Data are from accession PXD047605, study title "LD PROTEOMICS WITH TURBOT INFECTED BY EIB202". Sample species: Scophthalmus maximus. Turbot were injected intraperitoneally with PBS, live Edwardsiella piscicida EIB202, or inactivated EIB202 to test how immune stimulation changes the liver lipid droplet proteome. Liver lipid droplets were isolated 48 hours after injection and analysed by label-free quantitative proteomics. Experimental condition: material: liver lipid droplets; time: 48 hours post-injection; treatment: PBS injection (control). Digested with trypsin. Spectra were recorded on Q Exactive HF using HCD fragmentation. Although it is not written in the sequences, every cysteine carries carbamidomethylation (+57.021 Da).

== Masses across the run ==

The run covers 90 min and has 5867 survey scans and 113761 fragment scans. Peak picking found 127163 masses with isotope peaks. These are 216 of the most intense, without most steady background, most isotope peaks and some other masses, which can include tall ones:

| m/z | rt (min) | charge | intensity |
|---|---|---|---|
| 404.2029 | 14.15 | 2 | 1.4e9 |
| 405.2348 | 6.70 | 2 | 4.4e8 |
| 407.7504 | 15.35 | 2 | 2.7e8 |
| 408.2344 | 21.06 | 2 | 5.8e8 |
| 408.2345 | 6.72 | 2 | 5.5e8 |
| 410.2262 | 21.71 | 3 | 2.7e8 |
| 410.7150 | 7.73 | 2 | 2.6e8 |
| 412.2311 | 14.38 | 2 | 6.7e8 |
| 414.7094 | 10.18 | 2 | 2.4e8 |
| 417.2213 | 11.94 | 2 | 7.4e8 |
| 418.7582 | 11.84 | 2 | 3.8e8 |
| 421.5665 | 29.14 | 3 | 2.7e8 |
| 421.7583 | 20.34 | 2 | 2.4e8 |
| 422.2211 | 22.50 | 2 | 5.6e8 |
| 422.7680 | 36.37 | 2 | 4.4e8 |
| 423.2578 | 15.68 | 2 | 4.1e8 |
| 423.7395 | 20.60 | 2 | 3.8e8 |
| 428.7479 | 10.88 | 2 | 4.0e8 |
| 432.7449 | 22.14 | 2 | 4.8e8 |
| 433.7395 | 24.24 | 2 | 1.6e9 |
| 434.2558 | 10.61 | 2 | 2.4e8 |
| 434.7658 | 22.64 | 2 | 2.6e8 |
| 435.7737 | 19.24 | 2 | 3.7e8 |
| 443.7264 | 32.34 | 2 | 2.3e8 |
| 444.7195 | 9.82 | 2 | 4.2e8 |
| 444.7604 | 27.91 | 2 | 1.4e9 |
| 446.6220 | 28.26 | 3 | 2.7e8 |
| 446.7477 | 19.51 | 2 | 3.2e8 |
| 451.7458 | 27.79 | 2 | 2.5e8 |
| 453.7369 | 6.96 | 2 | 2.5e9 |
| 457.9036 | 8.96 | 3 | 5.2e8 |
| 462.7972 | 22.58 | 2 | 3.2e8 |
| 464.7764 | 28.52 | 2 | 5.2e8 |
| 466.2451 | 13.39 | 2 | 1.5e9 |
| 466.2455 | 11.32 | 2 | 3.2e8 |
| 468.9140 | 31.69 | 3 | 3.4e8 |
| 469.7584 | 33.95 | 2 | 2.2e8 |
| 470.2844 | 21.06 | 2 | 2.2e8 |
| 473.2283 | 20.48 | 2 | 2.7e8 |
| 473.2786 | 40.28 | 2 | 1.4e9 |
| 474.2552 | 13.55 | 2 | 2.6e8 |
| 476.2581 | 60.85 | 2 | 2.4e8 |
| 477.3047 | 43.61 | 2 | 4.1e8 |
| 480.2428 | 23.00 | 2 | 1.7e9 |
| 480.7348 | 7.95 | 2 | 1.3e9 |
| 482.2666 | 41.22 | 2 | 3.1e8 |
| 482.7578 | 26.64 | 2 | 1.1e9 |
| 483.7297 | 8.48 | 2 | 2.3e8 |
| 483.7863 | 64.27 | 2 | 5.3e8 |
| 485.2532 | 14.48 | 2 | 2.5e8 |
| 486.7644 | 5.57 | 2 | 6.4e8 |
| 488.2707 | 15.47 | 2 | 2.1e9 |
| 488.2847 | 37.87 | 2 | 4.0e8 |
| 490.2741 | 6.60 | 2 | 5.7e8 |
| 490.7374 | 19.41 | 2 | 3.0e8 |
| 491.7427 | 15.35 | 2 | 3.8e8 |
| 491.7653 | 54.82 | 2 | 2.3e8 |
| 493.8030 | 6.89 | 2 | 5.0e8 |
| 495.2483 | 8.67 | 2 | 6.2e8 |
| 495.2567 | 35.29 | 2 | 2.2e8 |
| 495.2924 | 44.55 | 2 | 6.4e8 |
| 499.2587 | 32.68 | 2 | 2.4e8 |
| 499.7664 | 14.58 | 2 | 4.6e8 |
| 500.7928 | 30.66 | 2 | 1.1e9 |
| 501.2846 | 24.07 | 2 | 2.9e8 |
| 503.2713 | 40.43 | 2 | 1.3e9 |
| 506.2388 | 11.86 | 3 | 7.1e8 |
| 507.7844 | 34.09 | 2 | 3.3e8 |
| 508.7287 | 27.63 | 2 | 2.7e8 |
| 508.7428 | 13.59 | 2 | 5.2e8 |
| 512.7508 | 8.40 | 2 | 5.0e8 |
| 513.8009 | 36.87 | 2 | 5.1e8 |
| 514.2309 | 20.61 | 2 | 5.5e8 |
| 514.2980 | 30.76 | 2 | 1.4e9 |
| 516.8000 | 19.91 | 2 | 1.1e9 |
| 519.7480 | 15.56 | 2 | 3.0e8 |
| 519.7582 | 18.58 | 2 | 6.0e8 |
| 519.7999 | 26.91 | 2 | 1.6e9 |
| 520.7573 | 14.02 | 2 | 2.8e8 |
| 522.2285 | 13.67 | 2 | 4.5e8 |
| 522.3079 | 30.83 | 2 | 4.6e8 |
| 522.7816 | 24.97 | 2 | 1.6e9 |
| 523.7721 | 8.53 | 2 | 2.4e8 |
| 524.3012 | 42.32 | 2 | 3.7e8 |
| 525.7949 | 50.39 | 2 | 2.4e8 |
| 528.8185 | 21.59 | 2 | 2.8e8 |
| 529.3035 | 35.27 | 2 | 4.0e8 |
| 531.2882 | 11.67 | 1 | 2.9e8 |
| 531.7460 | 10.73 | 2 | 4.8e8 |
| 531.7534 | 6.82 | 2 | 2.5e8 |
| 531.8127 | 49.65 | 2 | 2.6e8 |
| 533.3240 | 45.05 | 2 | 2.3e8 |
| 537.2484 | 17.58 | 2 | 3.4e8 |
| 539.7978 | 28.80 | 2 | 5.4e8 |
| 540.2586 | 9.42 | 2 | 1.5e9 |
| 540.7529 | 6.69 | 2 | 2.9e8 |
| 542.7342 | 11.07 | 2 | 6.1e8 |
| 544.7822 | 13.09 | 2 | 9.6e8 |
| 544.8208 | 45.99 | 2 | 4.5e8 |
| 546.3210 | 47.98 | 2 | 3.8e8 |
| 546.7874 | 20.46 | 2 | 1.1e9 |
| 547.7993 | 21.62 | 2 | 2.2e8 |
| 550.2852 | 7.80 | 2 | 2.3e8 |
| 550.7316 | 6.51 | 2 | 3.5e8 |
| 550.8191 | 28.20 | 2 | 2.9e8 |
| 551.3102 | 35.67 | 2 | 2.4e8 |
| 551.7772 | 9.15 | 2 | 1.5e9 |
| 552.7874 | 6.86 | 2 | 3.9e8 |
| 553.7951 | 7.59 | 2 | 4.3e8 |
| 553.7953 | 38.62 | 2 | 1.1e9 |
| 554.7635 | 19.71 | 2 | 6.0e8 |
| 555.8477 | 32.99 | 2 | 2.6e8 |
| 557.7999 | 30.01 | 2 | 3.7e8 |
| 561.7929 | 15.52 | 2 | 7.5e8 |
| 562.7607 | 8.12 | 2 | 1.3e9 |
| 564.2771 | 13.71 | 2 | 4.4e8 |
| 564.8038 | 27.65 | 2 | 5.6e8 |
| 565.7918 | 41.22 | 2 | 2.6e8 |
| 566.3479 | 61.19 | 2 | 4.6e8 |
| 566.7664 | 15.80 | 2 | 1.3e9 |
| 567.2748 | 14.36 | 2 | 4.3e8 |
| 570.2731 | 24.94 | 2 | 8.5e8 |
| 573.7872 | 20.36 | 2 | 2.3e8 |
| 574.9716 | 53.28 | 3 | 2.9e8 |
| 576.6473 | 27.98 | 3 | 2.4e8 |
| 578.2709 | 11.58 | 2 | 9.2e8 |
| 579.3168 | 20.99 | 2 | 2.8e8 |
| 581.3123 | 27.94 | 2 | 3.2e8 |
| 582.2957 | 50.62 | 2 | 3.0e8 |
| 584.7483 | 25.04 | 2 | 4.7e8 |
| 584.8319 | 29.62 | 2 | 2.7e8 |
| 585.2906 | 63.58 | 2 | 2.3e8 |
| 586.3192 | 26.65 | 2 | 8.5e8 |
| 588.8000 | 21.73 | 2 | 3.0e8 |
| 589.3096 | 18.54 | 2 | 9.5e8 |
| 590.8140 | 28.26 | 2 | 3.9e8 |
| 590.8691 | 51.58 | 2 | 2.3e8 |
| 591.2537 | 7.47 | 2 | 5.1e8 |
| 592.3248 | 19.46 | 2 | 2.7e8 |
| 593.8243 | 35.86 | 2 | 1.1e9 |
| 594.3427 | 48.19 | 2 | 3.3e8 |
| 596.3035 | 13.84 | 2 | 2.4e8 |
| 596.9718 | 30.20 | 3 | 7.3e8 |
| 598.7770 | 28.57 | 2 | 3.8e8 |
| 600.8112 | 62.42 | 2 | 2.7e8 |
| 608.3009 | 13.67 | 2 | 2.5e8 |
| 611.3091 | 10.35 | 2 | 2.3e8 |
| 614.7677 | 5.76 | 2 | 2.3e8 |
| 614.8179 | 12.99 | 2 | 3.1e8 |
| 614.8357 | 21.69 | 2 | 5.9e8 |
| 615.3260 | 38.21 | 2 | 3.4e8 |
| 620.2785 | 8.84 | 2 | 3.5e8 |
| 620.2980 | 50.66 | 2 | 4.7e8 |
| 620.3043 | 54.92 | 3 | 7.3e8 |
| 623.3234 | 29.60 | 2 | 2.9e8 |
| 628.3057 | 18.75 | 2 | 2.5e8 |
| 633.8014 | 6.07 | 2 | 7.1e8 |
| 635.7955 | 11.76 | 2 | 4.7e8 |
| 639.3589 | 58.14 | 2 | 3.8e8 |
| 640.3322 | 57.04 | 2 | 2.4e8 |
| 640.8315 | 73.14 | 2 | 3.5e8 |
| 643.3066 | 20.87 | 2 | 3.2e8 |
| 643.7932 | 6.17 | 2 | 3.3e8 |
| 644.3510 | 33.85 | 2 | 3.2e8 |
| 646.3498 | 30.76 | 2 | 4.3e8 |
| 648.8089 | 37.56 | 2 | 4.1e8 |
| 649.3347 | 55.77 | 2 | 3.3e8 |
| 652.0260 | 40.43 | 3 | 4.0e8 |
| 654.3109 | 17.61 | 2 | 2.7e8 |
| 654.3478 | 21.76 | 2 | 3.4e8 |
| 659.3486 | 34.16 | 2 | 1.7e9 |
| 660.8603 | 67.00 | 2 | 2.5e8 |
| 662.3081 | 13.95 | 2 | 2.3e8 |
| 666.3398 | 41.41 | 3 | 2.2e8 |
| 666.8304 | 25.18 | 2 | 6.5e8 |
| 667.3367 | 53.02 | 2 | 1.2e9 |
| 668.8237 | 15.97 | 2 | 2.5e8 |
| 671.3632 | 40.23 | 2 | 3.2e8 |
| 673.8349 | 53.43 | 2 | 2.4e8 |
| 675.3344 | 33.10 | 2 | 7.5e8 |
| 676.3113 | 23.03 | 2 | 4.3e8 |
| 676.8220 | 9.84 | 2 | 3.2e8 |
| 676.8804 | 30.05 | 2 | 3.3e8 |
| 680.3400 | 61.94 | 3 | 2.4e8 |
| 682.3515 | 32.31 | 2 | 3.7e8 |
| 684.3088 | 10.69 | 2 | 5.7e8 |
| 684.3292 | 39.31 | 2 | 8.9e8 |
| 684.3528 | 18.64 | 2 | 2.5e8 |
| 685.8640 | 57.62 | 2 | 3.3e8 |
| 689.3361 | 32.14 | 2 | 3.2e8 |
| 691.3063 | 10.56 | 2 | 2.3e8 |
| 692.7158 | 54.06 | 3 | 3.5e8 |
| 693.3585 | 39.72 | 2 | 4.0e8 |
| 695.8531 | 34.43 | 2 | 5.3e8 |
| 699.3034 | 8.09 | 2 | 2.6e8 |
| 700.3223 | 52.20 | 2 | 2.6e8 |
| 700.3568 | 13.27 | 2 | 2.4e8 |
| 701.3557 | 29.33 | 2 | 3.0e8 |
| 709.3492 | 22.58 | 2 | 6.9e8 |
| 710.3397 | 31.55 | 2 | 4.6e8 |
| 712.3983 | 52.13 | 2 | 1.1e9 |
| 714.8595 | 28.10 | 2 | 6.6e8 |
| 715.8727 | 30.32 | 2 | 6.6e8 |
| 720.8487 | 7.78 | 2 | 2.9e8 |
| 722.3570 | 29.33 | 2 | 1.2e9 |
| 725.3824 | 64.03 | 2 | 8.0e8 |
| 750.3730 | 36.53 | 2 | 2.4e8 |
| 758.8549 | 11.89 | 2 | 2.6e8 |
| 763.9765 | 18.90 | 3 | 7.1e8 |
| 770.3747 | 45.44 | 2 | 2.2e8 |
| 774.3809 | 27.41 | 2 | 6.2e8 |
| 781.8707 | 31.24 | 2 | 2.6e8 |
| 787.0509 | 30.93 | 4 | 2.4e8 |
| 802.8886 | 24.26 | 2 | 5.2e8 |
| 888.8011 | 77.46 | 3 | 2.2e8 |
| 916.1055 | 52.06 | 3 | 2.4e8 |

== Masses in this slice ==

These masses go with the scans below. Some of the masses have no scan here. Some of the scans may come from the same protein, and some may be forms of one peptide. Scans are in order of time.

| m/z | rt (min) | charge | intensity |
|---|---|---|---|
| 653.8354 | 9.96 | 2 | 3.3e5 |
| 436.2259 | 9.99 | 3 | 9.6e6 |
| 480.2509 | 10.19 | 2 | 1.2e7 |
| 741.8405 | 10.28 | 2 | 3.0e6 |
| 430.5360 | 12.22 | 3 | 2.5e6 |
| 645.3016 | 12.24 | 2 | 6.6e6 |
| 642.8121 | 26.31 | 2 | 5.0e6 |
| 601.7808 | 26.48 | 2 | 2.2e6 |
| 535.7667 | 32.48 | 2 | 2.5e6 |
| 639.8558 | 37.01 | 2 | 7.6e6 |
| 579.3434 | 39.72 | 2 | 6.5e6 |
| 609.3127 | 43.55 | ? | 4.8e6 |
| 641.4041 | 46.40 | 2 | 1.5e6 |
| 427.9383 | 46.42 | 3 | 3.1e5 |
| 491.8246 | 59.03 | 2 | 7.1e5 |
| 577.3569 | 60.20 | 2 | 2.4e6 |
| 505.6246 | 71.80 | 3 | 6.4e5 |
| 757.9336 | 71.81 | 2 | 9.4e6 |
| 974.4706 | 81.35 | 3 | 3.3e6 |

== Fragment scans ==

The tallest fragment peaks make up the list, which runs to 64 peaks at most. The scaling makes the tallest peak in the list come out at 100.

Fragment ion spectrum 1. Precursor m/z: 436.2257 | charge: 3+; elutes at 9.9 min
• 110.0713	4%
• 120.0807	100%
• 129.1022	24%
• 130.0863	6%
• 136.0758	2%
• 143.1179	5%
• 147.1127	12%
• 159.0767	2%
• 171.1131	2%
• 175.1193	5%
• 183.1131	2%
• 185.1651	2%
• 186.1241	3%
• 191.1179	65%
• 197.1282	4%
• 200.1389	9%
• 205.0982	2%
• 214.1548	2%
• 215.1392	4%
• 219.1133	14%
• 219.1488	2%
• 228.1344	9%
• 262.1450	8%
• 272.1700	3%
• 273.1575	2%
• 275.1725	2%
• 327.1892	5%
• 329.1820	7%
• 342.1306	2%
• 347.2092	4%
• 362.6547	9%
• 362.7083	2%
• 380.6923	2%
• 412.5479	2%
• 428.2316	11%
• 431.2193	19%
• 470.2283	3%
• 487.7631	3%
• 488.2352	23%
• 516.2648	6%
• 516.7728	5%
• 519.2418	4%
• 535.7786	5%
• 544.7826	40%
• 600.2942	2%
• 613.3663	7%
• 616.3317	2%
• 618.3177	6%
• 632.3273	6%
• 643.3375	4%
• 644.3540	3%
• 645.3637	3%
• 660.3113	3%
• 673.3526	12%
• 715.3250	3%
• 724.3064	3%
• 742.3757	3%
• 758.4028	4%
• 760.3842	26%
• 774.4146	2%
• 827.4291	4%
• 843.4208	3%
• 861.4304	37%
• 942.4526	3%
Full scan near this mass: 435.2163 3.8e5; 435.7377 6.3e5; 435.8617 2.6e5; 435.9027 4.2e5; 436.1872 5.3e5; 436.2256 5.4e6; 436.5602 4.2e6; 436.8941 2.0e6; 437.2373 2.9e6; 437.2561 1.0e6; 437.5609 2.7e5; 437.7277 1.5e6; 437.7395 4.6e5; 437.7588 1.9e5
Peptide: AFGGITSGKPEDK
Match probability: 99%
Next best: nothing close
Interpreted peaks: immonium F (120.08), y1-H2O (129.10), y1-NH3 (130.09), int. GI-CO (143.12), y1 (147.11), int. GI (171.11), int. GK (186.12), a2 (191.12), int. IT-H2O (197.13), int. FG (205.10), int. IT (215.14), b2 (219.11), int. GGI (228.13), int. SGK (273.16), int. GGIT (329.18), int. PED (342.13), y7++ (380.69), y12+++ (412.55), b5-H2O (428.23), y8++ (431.22), y4-H2O (470.23), y9++ (487.76), y4 (488.24), y11-H2O++ (535.78), y11++ (544.78), y5 (616.33), y12++ (618.32), y6 (673.35), y7-H2O (742.38), y7 (760.38), y8-H2O (843.42), y8 (861.43)

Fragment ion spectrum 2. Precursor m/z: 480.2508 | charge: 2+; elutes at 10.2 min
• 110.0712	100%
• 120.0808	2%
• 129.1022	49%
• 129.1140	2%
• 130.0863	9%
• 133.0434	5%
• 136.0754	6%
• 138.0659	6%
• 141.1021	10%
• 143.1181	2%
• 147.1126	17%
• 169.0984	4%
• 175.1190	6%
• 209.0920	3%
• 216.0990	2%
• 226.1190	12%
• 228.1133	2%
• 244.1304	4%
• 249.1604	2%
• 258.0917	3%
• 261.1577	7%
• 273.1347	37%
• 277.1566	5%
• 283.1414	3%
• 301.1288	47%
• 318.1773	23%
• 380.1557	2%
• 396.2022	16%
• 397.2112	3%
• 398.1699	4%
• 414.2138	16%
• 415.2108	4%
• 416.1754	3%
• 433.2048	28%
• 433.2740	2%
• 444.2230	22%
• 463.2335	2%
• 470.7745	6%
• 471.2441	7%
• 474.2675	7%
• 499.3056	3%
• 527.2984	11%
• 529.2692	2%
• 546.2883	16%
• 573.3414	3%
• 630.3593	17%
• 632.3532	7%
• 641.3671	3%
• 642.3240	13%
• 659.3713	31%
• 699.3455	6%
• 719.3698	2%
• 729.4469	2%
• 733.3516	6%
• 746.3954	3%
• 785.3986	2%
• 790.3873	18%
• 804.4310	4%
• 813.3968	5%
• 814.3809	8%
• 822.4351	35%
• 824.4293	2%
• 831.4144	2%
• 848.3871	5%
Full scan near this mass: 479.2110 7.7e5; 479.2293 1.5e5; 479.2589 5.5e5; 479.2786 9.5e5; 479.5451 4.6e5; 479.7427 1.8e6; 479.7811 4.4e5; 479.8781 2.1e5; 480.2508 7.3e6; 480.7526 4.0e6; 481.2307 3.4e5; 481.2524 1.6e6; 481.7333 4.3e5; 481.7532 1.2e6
Peptide: HYLLN(deam)GNK
Match probability: 99%
Next best: nothing close
Interpreted peaks: immonium H (110.07), y1-H2O (129.10), y1-NH3 (130.09), immonium Y (136.08), y1 (147.11), y2-NH3 (244.13), int. YL-CO (249.16), y2 (261.16), a2 (273.13), int. YL (277.16), b2 (301.13), y3 (318.18), b3-H2O (396.20), b3 (414.21), y4-NH3 (416.18), y4 (433.20), precursor-H2O++ (471.24), a4 (499.31), b4 (527.30), y5 (546.29), b5 (642.32), y6 (659.37), b6 (699.35), a7 (785.40), b7 (813.40), y7 (822.44)

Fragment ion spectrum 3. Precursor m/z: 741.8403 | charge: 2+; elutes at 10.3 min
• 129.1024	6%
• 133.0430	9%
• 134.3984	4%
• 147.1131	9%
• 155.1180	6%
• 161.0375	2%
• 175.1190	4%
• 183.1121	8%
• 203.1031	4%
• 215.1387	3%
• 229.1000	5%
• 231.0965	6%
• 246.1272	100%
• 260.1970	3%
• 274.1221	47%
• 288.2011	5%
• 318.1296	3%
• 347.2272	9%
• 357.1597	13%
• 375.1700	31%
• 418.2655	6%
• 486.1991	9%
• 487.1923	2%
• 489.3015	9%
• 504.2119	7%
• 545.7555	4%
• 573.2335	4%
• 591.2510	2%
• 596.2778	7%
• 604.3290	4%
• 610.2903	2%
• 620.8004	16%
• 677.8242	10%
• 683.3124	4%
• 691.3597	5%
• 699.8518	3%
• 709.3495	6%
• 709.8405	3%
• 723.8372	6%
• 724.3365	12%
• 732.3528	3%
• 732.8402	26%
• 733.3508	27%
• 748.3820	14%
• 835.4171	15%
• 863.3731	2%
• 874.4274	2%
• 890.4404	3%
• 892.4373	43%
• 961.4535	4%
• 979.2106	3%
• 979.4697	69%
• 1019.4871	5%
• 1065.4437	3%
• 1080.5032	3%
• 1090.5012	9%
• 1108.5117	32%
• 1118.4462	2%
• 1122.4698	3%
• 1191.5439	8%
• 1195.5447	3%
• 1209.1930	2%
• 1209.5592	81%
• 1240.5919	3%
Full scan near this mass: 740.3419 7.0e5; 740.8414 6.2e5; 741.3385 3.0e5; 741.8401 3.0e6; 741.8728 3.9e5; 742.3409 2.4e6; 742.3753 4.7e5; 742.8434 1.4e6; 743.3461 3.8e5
Peptide: CLTESGSGSDAASIK
Match probability: 99%
Next best: nothing close
Interpreted peaks: y1-H2O (129.10), a1 (133.04), y1 (147.11), int. TE-CO (203.10), int. LT (215.14), int. TE (231.10), a2 (246.13), y2 (260.20), b2 (274.12), int. TES (318.13), y3 (347.23), b3-H2O (357.16), b3 (375.17), y4 (418.27), b4-H2O (486.20), y5 (489.30), b4 (504.21), y12-H2O++ (545.76), b5-H2O (573.23), y13-H2O++ (596.28), y6 (604.33), y7 (691.36), precursor-H2O++ (732.84), y8 (748.38), y9 (835.42), y10-H2O (874.43), y10 (892.44), y11-H2O (961.45), y11 (979.47), y12-H2O (1090.50), y12 (1108.51), b12-H2O (1118.45), y13-H2O (1191.54), y13 (1209.56)

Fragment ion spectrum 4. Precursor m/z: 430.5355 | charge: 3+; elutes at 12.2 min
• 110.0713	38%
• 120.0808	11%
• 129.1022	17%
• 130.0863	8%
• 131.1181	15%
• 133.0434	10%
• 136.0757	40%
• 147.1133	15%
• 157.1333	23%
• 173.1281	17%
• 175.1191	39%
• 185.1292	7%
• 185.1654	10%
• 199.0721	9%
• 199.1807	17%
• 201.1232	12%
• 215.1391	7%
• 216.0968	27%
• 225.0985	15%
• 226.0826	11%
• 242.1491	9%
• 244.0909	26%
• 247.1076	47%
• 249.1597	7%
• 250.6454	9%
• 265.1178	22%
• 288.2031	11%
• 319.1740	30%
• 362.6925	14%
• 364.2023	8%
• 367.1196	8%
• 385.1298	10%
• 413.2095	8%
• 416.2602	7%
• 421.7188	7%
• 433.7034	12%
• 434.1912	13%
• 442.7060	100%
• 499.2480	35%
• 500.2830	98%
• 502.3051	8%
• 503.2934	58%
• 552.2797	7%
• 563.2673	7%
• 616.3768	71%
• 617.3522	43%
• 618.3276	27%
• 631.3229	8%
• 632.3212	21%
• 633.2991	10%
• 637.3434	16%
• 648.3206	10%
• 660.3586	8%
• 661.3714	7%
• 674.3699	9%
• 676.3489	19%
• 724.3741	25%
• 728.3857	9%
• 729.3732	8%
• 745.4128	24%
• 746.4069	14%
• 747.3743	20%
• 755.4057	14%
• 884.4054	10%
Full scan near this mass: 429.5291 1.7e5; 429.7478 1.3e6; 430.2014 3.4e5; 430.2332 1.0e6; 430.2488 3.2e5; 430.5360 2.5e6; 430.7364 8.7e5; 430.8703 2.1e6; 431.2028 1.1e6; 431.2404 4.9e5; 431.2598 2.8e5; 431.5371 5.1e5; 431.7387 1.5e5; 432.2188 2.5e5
Peptide: EYICSHPLDR
Match probability: 99%
Next best: nothing close
Interpreted peaks: immonium H (110.07), immonium C(cam) (133.04), immonium Y (136.08), y1 (175.12), y4++ (250.65), a2 (265.12), y5++ (319.17), y6++ (362.69), int. CSH-H2O (367.12), int. CSH (385.13), y7-H2O++ (433.70), y7-NH3++ (434.19), y7++ (442.71), y8++ (499.25), y4 (500.28), y5 (637.34), y6 (724.37), y7 (884.41)

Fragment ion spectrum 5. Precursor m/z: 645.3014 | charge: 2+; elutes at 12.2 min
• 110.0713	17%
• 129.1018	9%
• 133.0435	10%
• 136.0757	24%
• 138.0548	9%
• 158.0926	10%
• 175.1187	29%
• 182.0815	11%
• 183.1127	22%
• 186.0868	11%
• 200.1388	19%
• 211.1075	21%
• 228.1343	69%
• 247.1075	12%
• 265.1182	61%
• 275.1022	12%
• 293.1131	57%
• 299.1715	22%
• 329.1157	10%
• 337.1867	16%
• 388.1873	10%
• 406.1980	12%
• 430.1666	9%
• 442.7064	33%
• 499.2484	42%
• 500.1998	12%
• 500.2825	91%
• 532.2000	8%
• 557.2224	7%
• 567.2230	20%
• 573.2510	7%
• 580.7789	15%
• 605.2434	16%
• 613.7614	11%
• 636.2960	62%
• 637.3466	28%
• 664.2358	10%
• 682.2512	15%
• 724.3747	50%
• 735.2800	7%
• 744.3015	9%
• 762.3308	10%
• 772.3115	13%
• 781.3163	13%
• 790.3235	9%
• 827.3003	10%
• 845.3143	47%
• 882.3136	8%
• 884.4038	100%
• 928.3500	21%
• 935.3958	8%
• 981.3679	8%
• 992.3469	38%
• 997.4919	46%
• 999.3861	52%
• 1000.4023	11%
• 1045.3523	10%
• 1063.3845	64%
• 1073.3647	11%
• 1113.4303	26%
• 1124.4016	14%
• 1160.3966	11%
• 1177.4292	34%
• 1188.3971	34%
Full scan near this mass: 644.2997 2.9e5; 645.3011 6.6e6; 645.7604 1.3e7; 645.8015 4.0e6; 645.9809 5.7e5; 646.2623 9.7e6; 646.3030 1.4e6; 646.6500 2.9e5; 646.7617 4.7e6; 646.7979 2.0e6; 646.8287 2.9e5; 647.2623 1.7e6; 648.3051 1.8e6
Same neutral mass as scan 4, in a different charge state and at about the same time. Recurring here: scan 4's y1, y4, y5, y6, y7, y7++ and y8++.
Peptide: EYICSHPLDR
Match probability: 99%
Next best: nothing close
Interpreted peaks: immonium H (110.07), immonium C(cam) (133.04), immonium Y (136.08), y1-NH3 (158.09), y1 (175.12), a2 (265.12), b2-H2O (275.10), b2 (293.11), b3-H2O (388.19), b3 (406.20), y7++ (442.71), y8++ (499.25), y4 (500.28), y9++ (580.78), precursor-H2O++ (636.30), y5 (637.35), y6 (724.37), b6-H2O (772.31), b6 (790.32), y7 (884.40), y8 (997.49)

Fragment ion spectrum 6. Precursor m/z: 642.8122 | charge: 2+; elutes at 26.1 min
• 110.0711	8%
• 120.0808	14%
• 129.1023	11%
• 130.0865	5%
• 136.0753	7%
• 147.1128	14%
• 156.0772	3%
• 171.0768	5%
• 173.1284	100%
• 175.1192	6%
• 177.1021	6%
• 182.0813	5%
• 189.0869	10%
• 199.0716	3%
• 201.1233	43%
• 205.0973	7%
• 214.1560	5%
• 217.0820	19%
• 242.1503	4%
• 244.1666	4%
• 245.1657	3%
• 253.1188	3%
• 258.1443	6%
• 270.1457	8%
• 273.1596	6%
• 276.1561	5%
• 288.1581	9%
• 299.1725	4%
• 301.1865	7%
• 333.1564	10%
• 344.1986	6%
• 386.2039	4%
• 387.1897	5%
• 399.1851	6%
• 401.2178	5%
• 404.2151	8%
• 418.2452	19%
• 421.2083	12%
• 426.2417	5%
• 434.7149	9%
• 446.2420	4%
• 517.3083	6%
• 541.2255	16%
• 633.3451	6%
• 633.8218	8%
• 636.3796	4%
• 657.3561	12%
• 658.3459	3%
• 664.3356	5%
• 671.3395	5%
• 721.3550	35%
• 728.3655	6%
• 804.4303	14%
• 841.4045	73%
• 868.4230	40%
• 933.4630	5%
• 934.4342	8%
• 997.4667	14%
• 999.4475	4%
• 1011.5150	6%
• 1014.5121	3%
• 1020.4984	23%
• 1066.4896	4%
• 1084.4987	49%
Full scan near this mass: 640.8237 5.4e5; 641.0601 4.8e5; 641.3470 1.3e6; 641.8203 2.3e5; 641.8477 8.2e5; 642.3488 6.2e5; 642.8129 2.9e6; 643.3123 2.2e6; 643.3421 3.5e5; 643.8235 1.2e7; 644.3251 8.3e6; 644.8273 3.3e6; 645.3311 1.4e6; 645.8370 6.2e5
Peptide: SLSEFGM(ox)IQEK
Match probability: 99%
Next best: nothing close
Interpreted peaks: immonium F (120.08), y1-H2O (129.10), y1-NH3 (130.09), y1 (147.11), a2 (173.13), int. FG-CO (177.10), int. SE-CO (189.09), int. SE-H2O (199.07), b2 (201.12), int. FG (205.10), int. IQ-CO (214.16), int. SE (217.08), int. IQ (242.15), y2-H2O (258.14), b3-H2O (270.15), y2 (276.16), b3 (288.16), y3-H2O (386.20), y3-NH3 (387.19), b4-H2O (399.19), y3 (404.22), y7++ (434.71), y6-CH4SO (657.36), y5 (664.34), y6 (721.36), y7-CH4SO (804.43), y7 (868.42), y8-CH4SO (933.46), y8 (997.47), y9-CH4SO (1020.50), y9-H2O (1066.49), y9 (1084.50)

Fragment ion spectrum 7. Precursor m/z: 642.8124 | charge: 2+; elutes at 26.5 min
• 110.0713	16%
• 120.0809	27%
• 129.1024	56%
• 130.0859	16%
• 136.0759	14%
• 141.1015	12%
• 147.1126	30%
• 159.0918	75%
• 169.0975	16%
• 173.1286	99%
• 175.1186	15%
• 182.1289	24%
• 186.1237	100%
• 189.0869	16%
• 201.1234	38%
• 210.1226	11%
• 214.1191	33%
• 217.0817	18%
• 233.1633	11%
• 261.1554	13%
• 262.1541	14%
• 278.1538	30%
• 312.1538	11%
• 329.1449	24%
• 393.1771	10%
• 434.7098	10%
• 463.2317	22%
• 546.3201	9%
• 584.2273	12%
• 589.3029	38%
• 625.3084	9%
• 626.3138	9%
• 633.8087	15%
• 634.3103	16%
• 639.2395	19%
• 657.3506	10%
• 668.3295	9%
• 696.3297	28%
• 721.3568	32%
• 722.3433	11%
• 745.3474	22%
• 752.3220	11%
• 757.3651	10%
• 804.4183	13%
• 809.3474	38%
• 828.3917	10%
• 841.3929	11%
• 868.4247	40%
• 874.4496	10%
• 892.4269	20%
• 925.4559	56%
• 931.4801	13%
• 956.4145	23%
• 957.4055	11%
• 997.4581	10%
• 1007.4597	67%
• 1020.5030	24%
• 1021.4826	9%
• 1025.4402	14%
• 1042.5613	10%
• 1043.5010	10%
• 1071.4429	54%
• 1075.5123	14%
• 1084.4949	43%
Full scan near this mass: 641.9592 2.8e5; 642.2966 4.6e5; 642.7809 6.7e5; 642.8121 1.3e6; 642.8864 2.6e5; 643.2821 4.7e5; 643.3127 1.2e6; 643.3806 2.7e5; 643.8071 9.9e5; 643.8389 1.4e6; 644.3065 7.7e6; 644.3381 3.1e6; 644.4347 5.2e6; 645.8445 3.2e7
The same precursor as scan 6 and at about the same time. Shared peaks include that scan's b2, y1, y6, y7, y7++, y8 and y9.
Peptide: SLSEFGM(ox)IQEK
Match probability: 99%
Next best: nothing close
Interpreted peaks: immonium F (120.08), y1-H2O (129.10), y1-NH3 (130.09), y1 (147.11), a2 (173.13), b2 (201.12), y7++ (434.71), precursor-H2O++ (633.81), precursor-H2O++ M+1 (634.31), y6 (721.36), y7-CH4SO (804.42), y7 (868.42), y8 (997.46), y9-CH4SO (1020.50), y9 (1084.49)
Probably co-isolated: NVDFGIDM(ox)DSR (2+), giving y1 (175.12), b2 (214.12), b3 (329.14), y5 (639.24), y6 (752.32), y7 (809.35), y8 (956.41), y9 (1071.44)

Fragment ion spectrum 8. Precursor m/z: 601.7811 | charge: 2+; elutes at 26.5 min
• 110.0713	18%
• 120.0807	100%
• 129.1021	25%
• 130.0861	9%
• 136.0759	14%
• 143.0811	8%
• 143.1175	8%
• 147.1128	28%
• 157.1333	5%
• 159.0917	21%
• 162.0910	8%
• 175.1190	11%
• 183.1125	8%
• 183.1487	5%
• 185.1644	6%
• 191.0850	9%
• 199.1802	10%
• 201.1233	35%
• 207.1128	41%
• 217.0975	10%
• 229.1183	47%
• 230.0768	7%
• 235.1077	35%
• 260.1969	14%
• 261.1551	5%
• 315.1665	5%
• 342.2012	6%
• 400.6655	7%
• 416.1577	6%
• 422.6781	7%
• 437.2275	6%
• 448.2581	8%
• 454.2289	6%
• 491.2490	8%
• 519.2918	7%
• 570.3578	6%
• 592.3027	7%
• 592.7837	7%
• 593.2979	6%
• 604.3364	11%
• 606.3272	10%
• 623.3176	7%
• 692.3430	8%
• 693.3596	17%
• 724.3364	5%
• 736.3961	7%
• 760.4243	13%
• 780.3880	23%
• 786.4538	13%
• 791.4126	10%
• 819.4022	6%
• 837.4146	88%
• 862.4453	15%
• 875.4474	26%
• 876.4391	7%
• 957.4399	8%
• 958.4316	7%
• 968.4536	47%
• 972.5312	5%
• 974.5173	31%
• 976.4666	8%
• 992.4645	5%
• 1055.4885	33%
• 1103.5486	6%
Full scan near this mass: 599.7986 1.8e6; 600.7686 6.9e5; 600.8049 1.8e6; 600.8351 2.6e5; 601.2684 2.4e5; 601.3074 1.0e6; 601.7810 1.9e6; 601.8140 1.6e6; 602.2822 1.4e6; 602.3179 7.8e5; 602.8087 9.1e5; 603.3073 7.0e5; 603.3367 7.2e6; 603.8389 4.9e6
Peptide: FSMGSSSAGMIK
Match probability: 99%
Next best: nothing close
Interpreted peaks: immonium F (120.08), y1-H2O (129.10), y1-NH3 (130.09), y1 (147.11), a2 (207.11), b2-H2O (217.10), b2 (235.11), y2 (260.20), y4 (448.26), y5 (519.29), y6 (606.33), y7 (693.36), y8 (780.39), y9-H2O (819.40), y9 (837.41), y10 (968.45), y11 (1055.49)
Probably co-isolated: VEVDGVLSAGEK (2+), giving b2 (229.12), y5 (491.25), y8 (760.42), y9 (875.45), y10 (974.52)

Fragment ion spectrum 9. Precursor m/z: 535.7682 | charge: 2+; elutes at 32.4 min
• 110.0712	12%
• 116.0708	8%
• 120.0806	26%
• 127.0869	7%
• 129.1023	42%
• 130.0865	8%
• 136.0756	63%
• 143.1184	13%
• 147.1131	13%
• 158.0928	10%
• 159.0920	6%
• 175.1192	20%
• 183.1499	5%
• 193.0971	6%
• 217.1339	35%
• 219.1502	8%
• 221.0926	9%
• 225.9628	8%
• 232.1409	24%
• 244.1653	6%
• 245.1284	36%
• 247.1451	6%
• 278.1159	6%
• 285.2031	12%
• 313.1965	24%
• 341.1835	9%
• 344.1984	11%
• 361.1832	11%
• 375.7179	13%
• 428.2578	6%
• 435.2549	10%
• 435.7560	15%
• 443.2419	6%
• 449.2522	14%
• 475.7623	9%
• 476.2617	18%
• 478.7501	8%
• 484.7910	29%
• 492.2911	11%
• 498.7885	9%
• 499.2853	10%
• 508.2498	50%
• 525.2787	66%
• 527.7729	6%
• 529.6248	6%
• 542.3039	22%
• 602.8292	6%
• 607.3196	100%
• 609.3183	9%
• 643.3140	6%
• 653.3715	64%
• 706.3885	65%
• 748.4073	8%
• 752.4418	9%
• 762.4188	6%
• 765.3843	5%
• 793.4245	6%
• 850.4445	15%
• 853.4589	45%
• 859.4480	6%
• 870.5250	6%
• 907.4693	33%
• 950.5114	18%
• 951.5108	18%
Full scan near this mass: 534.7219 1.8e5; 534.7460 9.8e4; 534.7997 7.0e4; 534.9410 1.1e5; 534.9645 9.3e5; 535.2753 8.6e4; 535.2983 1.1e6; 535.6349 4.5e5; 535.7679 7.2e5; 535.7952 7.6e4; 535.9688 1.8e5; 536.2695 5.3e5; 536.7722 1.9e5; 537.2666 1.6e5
Peptide: YGGSVDFGLR
Match probability: 99%
Next best: nothing close
Interpreted peaks: immonium F (120.08), immonium Y (136.08), y1-NH3 (158.09), y1 (175.12), a2 (193.10), b2 (221.09), b3 (278.12), y4 (492.29), y5 (607.32), y6 (706.39), y7 (793.42), y8 (850.44), y9 (907.47)

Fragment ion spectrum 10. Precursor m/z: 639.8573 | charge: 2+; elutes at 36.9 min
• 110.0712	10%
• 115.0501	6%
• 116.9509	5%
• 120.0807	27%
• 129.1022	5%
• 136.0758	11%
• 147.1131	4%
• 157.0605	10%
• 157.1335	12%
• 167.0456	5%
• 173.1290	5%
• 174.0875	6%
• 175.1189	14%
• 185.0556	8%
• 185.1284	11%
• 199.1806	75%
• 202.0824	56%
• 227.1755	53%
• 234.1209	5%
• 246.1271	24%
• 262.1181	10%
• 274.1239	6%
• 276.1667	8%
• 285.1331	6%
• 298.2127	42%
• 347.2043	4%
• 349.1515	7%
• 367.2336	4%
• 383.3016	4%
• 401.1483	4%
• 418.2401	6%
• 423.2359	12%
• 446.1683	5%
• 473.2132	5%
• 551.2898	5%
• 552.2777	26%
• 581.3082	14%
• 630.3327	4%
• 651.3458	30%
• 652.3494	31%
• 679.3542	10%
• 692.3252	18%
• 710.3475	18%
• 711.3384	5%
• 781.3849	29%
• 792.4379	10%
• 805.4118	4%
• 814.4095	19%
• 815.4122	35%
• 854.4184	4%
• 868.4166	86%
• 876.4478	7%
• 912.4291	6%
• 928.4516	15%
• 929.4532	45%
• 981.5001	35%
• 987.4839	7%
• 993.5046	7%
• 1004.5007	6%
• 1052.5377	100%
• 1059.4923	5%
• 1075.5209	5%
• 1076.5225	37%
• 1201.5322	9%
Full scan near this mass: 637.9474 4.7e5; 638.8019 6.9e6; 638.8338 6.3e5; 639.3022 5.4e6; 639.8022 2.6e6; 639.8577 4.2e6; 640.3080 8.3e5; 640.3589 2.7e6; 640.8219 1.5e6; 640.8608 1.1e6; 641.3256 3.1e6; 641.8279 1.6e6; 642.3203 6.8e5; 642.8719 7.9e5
Peptide: LIALSAEYAATR
Match probability: 99%
Next best: nothing close
Interpreted peaks: immonium Y (136.08), int. IA-CO (157.13), y1 (175.12), int. IA (185.13), a2 (199.18), b2 (227.18), y2 (276.17), b3 (298.21), y3 (347.20), y4 (418.24), y5 (581.31), y6 (710.35), y7 (781.38), y8 (868.42), y9 (981.50), y10 (1052.54)
Probably co-isolated: SNFNYVEFTR (2+), giving b2 (202.08), b3 (349.15), y3 (423.24), y4 (552.28), y5 (651.35), y6 (814.41), y7 (928.45), y8 (1075.52)

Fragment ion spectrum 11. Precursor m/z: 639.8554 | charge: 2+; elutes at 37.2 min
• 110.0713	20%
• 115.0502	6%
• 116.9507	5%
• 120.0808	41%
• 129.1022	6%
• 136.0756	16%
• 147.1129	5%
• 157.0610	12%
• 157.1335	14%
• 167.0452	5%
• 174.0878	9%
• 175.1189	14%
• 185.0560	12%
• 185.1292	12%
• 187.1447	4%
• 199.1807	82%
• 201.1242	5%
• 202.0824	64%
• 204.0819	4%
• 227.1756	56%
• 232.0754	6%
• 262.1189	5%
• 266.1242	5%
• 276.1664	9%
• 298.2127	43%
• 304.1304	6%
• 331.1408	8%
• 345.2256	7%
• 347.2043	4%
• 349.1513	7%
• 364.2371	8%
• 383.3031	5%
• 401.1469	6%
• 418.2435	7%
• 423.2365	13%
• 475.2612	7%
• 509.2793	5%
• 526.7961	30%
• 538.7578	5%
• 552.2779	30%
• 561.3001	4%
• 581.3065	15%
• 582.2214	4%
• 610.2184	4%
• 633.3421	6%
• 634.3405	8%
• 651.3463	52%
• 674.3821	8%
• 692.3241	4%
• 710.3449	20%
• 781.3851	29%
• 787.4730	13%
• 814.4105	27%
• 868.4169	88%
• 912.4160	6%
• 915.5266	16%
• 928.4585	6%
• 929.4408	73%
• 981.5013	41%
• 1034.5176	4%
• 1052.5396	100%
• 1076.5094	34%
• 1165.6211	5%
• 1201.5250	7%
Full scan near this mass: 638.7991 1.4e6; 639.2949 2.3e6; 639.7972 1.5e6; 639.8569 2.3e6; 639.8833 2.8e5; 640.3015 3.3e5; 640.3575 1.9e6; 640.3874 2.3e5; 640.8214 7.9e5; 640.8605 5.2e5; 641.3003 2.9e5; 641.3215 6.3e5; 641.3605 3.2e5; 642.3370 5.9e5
The same precursor as scan 10 and at about the same time. Shared peaks include scan 10's y3, y4, y5, y6, y7, y8, y9 and y10.
Peptide: LIALSAEYAATR
Match probability: 99%
Next best: nothing close
Interpreted peaks: immonium Y (136.08), int. IA-CO (157.13), y1 (175.12), int. IA (185.13), a2 (199.18), int. LS (201.12), b2 (227.18), y2 (276.17), b3 (298.21), y3 (347.20), y4 (418.24), y5 (581.31), y6 (710.34), y7 (781.39), y8 (868.42), y9 (981.50), y10 (1052.54), y11 (1165.62)
Probably co-isolated: SNFNYVEFTR (2+), giving b2 (202.08), b3 (349.15), y3 (423.24), y4 (552.28), y5 (651.35), y6 (814.41), y7 (928.46)

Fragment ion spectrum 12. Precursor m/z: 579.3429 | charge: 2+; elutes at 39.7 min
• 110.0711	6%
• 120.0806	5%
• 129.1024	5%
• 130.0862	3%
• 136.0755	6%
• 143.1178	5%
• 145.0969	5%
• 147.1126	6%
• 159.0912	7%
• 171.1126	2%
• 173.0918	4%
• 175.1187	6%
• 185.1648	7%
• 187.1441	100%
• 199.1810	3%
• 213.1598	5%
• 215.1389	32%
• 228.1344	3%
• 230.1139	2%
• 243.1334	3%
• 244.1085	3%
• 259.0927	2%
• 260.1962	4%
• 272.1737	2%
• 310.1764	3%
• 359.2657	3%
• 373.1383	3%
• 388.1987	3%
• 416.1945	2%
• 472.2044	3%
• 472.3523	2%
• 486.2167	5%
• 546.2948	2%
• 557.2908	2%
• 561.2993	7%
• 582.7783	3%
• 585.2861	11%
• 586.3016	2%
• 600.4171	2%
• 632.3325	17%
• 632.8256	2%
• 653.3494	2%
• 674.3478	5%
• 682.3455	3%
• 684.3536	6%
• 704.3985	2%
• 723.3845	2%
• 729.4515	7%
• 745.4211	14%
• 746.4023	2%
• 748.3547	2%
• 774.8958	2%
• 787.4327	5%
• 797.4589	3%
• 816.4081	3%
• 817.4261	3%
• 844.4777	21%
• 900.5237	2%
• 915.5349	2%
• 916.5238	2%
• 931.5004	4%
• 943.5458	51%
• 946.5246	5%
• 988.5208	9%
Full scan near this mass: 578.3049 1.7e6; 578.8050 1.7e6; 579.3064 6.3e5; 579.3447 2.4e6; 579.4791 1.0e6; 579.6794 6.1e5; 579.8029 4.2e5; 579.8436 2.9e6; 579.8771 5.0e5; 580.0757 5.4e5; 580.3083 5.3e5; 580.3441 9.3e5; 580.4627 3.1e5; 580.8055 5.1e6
Peptide: TIVDEQLVLK
Match probability: 99%
Next best: nothing close
Interpreted peaks: y1-H2O (129.10), y1-NH3 (130.09), y1 (147.11), int. IV-CO (185.16), a2 (187.14), int. IV (213.16), b2 (215.14), y2 (260.20), y3 (359.27), int. DEQ (373.14), int. VDEQ (472.20), y4 (472.35), int. DEQL (486.22), y6 (729.45), y7 (844.48), y8 (943.55)

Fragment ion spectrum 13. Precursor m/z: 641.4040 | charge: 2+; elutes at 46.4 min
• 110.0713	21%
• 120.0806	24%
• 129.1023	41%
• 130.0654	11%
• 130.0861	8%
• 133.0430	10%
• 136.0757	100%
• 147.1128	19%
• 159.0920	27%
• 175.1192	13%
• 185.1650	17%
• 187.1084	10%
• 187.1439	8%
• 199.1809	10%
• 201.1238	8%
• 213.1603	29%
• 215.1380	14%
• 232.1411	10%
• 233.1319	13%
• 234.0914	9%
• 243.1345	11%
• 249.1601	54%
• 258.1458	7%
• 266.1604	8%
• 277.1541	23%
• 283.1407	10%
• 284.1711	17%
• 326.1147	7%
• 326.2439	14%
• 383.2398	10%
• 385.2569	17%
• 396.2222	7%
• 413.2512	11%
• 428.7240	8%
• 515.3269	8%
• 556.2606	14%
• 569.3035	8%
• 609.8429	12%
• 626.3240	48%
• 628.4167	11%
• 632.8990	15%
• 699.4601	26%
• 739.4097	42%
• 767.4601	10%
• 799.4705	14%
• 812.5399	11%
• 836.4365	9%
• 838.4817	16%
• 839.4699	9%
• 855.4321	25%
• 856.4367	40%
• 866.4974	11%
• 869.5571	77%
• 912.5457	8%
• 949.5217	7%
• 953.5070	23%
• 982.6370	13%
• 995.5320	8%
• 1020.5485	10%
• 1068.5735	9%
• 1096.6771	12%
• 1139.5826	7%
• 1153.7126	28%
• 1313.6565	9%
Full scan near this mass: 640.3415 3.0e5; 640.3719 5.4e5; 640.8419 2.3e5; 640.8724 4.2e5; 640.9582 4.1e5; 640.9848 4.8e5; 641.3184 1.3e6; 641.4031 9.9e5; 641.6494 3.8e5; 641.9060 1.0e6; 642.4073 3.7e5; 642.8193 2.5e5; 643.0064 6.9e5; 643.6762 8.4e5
Peptide: KGNIGLALGIIGR
Match probability: 99%
Next best: nothing close
Interpreted peaks: y1 (175.12), y2 (232.14), b3-NH3 (283.14), a4 (385.26), b4-NH3 (396.22), b4 (413.25), y5 (515.33), y6 (628.42), precursor-NH3++ (632.90), y7 (699.46), y8 (812.54), y9 (869.56), y10 (982.64), y11 (1096.68), y12 (1153.71)
Probably co-isolated: YLETTSSWDVLGADVHK (3+), giving y1 (147.11), b2 (277.15), y2 (284.17), y3 (383.24), y5 (569.30), y6 (626.32), y7 (739.41), y8 (838.48), y9 (953.51), y10 (1139.58), y12 (1313.66)

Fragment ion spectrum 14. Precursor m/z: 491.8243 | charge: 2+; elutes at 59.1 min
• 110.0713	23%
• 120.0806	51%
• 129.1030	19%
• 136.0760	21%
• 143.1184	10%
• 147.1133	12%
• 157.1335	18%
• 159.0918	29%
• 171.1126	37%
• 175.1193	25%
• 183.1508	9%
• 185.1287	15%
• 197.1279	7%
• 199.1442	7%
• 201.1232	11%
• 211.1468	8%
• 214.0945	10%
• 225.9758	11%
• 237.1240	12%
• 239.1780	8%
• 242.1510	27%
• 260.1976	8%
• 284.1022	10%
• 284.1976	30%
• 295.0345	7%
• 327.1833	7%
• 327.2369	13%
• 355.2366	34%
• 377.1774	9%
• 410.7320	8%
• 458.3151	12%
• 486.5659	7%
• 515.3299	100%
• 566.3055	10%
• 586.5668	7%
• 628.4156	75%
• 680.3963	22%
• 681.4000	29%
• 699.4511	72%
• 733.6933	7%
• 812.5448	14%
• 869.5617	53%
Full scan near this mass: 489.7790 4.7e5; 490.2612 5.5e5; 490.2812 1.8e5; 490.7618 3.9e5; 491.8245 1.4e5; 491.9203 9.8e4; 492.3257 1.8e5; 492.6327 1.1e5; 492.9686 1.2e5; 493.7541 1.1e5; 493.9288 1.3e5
Against scan 13, this peptide measures about 299.16 Da lighter. The peaks in common include that scan's y1, y5, y6, y7, y8 and y9.
Peptide: IGLALGIIGR
Match probability: 99%
Next best: nothing close
Interpreted peaks: a2 (143.12), int. LA-CO (157.13), b2 (171.11), y1 (175.12), int. LA (185.13), int. GLA (242.15), b3 (284.20), a4 (327.24), b4 (355.24), y4 (458.32), y5 (515.33), y6 (628.42), y7 (699.45), y8 (812.54), y9 (869.56)

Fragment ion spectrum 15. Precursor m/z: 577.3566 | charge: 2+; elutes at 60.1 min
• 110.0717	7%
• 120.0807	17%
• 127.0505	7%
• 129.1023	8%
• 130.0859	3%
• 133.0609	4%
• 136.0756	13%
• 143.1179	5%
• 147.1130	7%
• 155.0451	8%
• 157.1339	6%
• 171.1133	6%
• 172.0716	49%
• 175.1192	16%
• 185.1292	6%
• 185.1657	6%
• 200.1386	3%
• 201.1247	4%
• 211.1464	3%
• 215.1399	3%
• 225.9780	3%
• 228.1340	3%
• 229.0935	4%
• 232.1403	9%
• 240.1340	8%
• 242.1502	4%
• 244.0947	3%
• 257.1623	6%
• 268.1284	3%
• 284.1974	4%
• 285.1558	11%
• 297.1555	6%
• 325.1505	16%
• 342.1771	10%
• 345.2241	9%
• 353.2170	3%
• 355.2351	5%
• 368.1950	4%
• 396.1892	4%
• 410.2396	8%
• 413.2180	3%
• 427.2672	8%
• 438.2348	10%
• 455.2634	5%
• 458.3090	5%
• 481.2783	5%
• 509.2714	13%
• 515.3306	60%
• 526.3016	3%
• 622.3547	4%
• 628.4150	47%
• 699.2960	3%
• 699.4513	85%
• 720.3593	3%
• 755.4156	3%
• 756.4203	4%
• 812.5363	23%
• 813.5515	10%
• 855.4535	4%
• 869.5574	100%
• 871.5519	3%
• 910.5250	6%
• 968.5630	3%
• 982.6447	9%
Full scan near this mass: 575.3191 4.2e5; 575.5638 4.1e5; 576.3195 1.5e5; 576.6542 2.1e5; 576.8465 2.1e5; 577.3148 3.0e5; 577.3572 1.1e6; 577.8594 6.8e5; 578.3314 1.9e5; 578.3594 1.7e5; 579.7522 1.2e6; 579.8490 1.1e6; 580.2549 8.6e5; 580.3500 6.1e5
Relative to scan 13, this peptide measures about 128.09 Da lighter. Recurring here: scan 13's y1, y2, y5, y6, y7, y8, y9 and y10. Moved by the same mass: scan 13's b4 to 285.16 (b3 here).
Peptide: GNIGLALGIIGR
Match probability: 98%
Next best: nothing close
Interpreted peaks: int. IG-CO (143.12), b2-NH3 (155.05), int. LA-CO (157.13), int. IG (171.11), b2 (172.07), y1 (175.12), int. LA (185.13), int. NI-CO (200.14), int. NI (228.13), y2 (232.14), int. GLA (242.15), a3 (257.16), b3-NH3 (268.13), int. IGL (284.20), b3 (285.16), b4-NH3 (325.15), b4 (342.18), y3 (345.22), int. IGLA (355.24), a5 (427.27), b5-NH3 (438.23), b5 (455.26), y4 (458.31), b6-NH3 (509.27), y5 (515.33), b6 (526.30), b7-NH3 (622.35), y6 (628.42), y7 (699.45), y8 (812.54), y9 (869.56), y10 (982.64)

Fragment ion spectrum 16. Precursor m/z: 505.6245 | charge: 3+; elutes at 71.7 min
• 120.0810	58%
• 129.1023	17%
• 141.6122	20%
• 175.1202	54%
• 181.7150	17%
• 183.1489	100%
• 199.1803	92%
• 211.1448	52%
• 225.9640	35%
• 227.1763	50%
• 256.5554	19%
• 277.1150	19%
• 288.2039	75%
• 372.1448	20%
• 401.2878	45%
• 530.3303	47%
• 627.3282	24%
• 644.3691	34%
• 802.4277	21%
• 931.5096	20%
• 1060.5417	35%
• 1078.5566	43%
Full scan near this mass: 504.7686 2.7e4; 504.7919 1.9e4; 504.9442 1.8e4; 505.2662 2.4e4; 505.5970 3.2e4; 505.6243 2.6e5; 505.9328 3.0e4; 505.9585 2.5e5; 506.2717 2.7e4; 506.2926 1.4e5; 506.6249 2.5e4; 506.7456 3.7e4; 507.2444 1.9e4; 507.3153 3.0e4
Peptide: ILPIFEGTNEILR
Match probability: 99%
Next best: nothing close
Interpreted peaks: immonium F (120.08), y1 (175.12), int. LP-CO (183.15), a2 (199.18), int. LP (211.14), b2 (227.18), y2 (288.20), y3 (401.29), y4 (530.33), y5 (644.37), y9-H2O (1060.54), y9 (1078.56)

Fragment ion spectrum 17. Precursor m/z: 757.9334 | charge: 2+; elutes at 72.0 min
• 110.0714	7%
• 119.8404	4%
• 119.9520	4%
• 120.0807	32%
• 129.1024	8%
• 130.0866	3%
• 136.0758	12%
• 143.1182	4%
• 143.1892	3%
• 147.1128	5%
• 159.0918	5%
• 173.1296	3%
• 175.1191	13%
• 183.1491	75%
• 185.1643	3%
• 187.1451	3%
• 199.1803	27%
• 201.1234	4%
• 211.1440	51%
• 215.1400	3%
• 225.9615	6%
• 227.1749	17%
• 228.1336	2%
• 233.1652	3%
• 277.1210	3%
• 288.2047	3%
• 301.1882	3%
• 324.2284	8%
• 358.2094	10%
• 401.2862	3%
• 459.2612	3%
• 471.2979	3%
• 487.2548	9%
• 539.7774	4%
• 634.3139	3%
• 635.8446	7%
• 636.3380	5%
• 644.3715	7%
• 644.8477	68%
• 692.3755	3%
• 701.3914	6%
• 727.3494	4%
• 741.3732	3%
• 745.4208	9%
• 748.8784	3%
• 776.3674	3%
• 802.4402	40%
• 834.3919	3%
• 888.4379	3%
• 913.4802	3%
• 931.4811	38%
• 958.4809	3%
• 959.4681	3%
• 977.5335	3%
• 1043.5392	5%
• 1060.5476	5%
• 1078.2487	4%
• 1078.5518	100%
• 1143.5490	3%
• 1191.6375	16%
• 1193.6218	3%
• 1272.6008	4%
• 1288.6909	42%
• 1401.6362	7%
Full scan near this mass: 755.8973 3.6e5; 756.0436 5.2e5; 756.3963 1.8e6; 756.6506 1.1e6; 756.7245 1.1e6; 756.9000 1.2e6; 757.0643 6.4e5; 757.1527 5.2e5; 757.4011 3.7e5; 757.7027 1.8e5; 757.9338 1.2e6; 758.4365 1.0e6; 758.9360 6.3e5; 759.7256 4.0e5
Same neutral mass as scan 16, in a different charge state and at about the same time. Recurring here: that scan's b2, y1, y2, y3, y5 and y9.
Peptide: ILPIFEGTNEILR
Match probability: 99%
Next best: nothing close
Interpreted peaks: immonium F (120.08), y1 (175.12), int. LP-CO (183.15), a2 (199.18), int. LP (211.14), b2 (227.17), y2 (288.20), b3 (324.23), int. PIF (358.21), y3 (401.29), int. LPIF (471.30), int. PIFE (487.25), y9++ (539.78), y11-H2O++ (635.84), y11-NH3++ (636.34), y5 (644.37), y11++ (644.85), y12++ (701.39), y6 (745.42), y7 (802.44), y8-H2O (913.48), y8 (931.48), y9-H2O (1060.55), y9 (1078.55), y10 (1191.64), y11 (1288.69)

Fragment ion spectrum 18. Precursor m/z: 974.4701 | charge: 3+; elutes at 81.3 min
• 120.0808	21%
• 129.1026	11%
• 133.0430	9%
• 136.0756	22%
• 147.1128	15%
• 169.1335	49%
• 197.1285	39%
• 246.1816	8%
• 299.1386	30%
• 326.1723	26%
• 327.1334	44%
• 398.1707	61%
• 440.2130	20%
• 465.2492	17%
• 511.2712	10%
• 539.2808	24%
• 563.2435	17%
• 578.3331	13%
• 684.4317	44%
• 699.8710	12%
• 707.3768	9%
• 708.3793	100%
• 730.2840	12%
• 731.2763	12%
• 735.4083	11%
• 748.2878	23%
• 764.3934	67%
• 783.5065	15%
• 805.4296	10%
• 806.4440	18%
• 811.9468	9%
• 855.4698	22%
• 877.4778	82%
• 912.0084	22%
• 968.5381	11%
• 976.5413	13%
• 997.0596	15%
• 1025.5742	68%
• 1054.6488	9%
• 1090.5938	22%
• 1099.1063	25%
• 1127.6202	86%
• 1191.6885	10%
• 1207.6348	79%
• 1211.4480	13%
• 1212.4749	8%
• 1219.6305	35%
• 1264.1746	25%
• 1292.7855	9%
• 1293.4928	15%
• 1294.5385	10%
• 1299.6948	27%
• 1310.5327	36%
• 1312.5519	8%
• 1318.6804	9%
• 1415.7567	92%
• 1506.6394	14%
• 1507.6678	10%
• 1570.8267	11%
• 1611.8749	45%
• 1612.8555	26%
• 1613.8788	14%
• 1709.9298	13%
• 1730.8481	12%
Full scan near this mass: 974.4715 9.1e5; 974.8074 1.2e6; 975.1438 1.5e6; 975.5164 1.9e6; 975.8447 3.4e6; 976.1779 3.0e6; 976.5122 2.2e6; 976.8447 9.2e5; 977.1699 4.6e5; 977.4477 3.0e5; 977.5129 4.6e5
Peptide: GSNTCEVSFDNVPVPVENVIGEIGGGFK
Match probability: 99%
Next best: nothing close
Interpreted peaks: immonium F (120.08), y1-H2O (129.10), immonium C(cam) (133.04), y1 (147.11), int. VP-CO (169.13), int. VP (197.13), int. PVE (326.17), int. PVEN (440.21), y5 (465.25), int. PVENV (539.28), y6 (578.33), y14-NH3++ (699.87), y7 (707.38), y14++ (708.38), b7-H2O (730.28), b7-NH3 (731.28), b7 (748.29), y8 (764.39), y16++ (806.44), y9 (877.48), y10 (976.54), y11 (1090.59), b11 (1211.45), y12 (1219.63), b12-NH3 (1293.49), b12 (1310.53), y13 (1318.68), y14 (1415.76), b14 (1506.64), y16 (1611.87)

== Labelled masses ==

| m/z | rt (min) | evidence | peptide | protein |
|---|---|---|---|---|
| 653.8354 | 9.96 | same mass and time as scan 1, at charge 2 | AFGGITSGKPEDK | acad9 |
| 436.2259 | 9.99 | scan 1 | AFGGITSGKPEDK | acad9 |
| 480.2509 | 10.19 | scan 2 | HYLLN(deam)GNK | acad9 |
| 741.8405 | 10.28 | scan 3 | CLTESGSGSDAASIK | acad9 |
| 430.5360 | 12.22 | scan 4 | EYICSHPLDR | acad9 |
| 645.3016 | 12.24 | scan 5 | EYICSHPLDR | acad9 |
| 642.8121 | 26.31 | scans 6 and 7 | SLSEFGM(ox)IQEK | acad9 |
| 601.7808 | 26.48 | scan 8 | FSMGSSSAGMIK | acad9 |
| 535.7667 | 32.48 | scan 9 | YGGSVDFGLR | acad9 |
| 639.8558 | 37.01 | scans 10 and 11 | LIALSAEYAATR | acad9 |
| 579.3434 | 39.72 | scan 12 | TIVDEQLVLK | acad9 |
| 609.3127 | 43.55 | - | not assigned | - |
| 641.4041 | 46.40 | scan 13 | KGNIGLALGIIGR | acad9 |
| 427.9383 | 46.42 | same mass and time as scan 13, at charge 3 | KGNIGLALGIIGR | acad9 |
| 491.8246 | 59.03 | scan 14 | IGLALGIIGR | acad9 |
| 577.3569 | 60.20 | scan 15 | GNIGLALGIIGR | acad9 |
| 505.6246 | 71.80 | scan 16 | ILPIFEGTNEILR | acad9 |
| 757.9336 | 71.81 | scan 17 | ILPIFEGTNEILR | acad9 |
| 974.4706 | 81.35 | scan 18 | GSNTCEVSFDNVPVPVENVIGEIGGGFK | acad9 |

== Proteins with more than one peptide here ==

- Scans 1, 2, 3, 4, 5, 6, 7, 8, 9, 10, 11, 12, 13, 14, 15, 16, 17 and 18: 14 peptides of Complex I assembly factor ACAD9, mitochondrial (acad9, A0A2U9BHN3). These scans cover residues 189-203, 214-221, 259-271, 276-303, 314-325, 327-338, 344-354, 430-442, 466-478, 484-493, 531-540 and 619-628 of its 630 residues.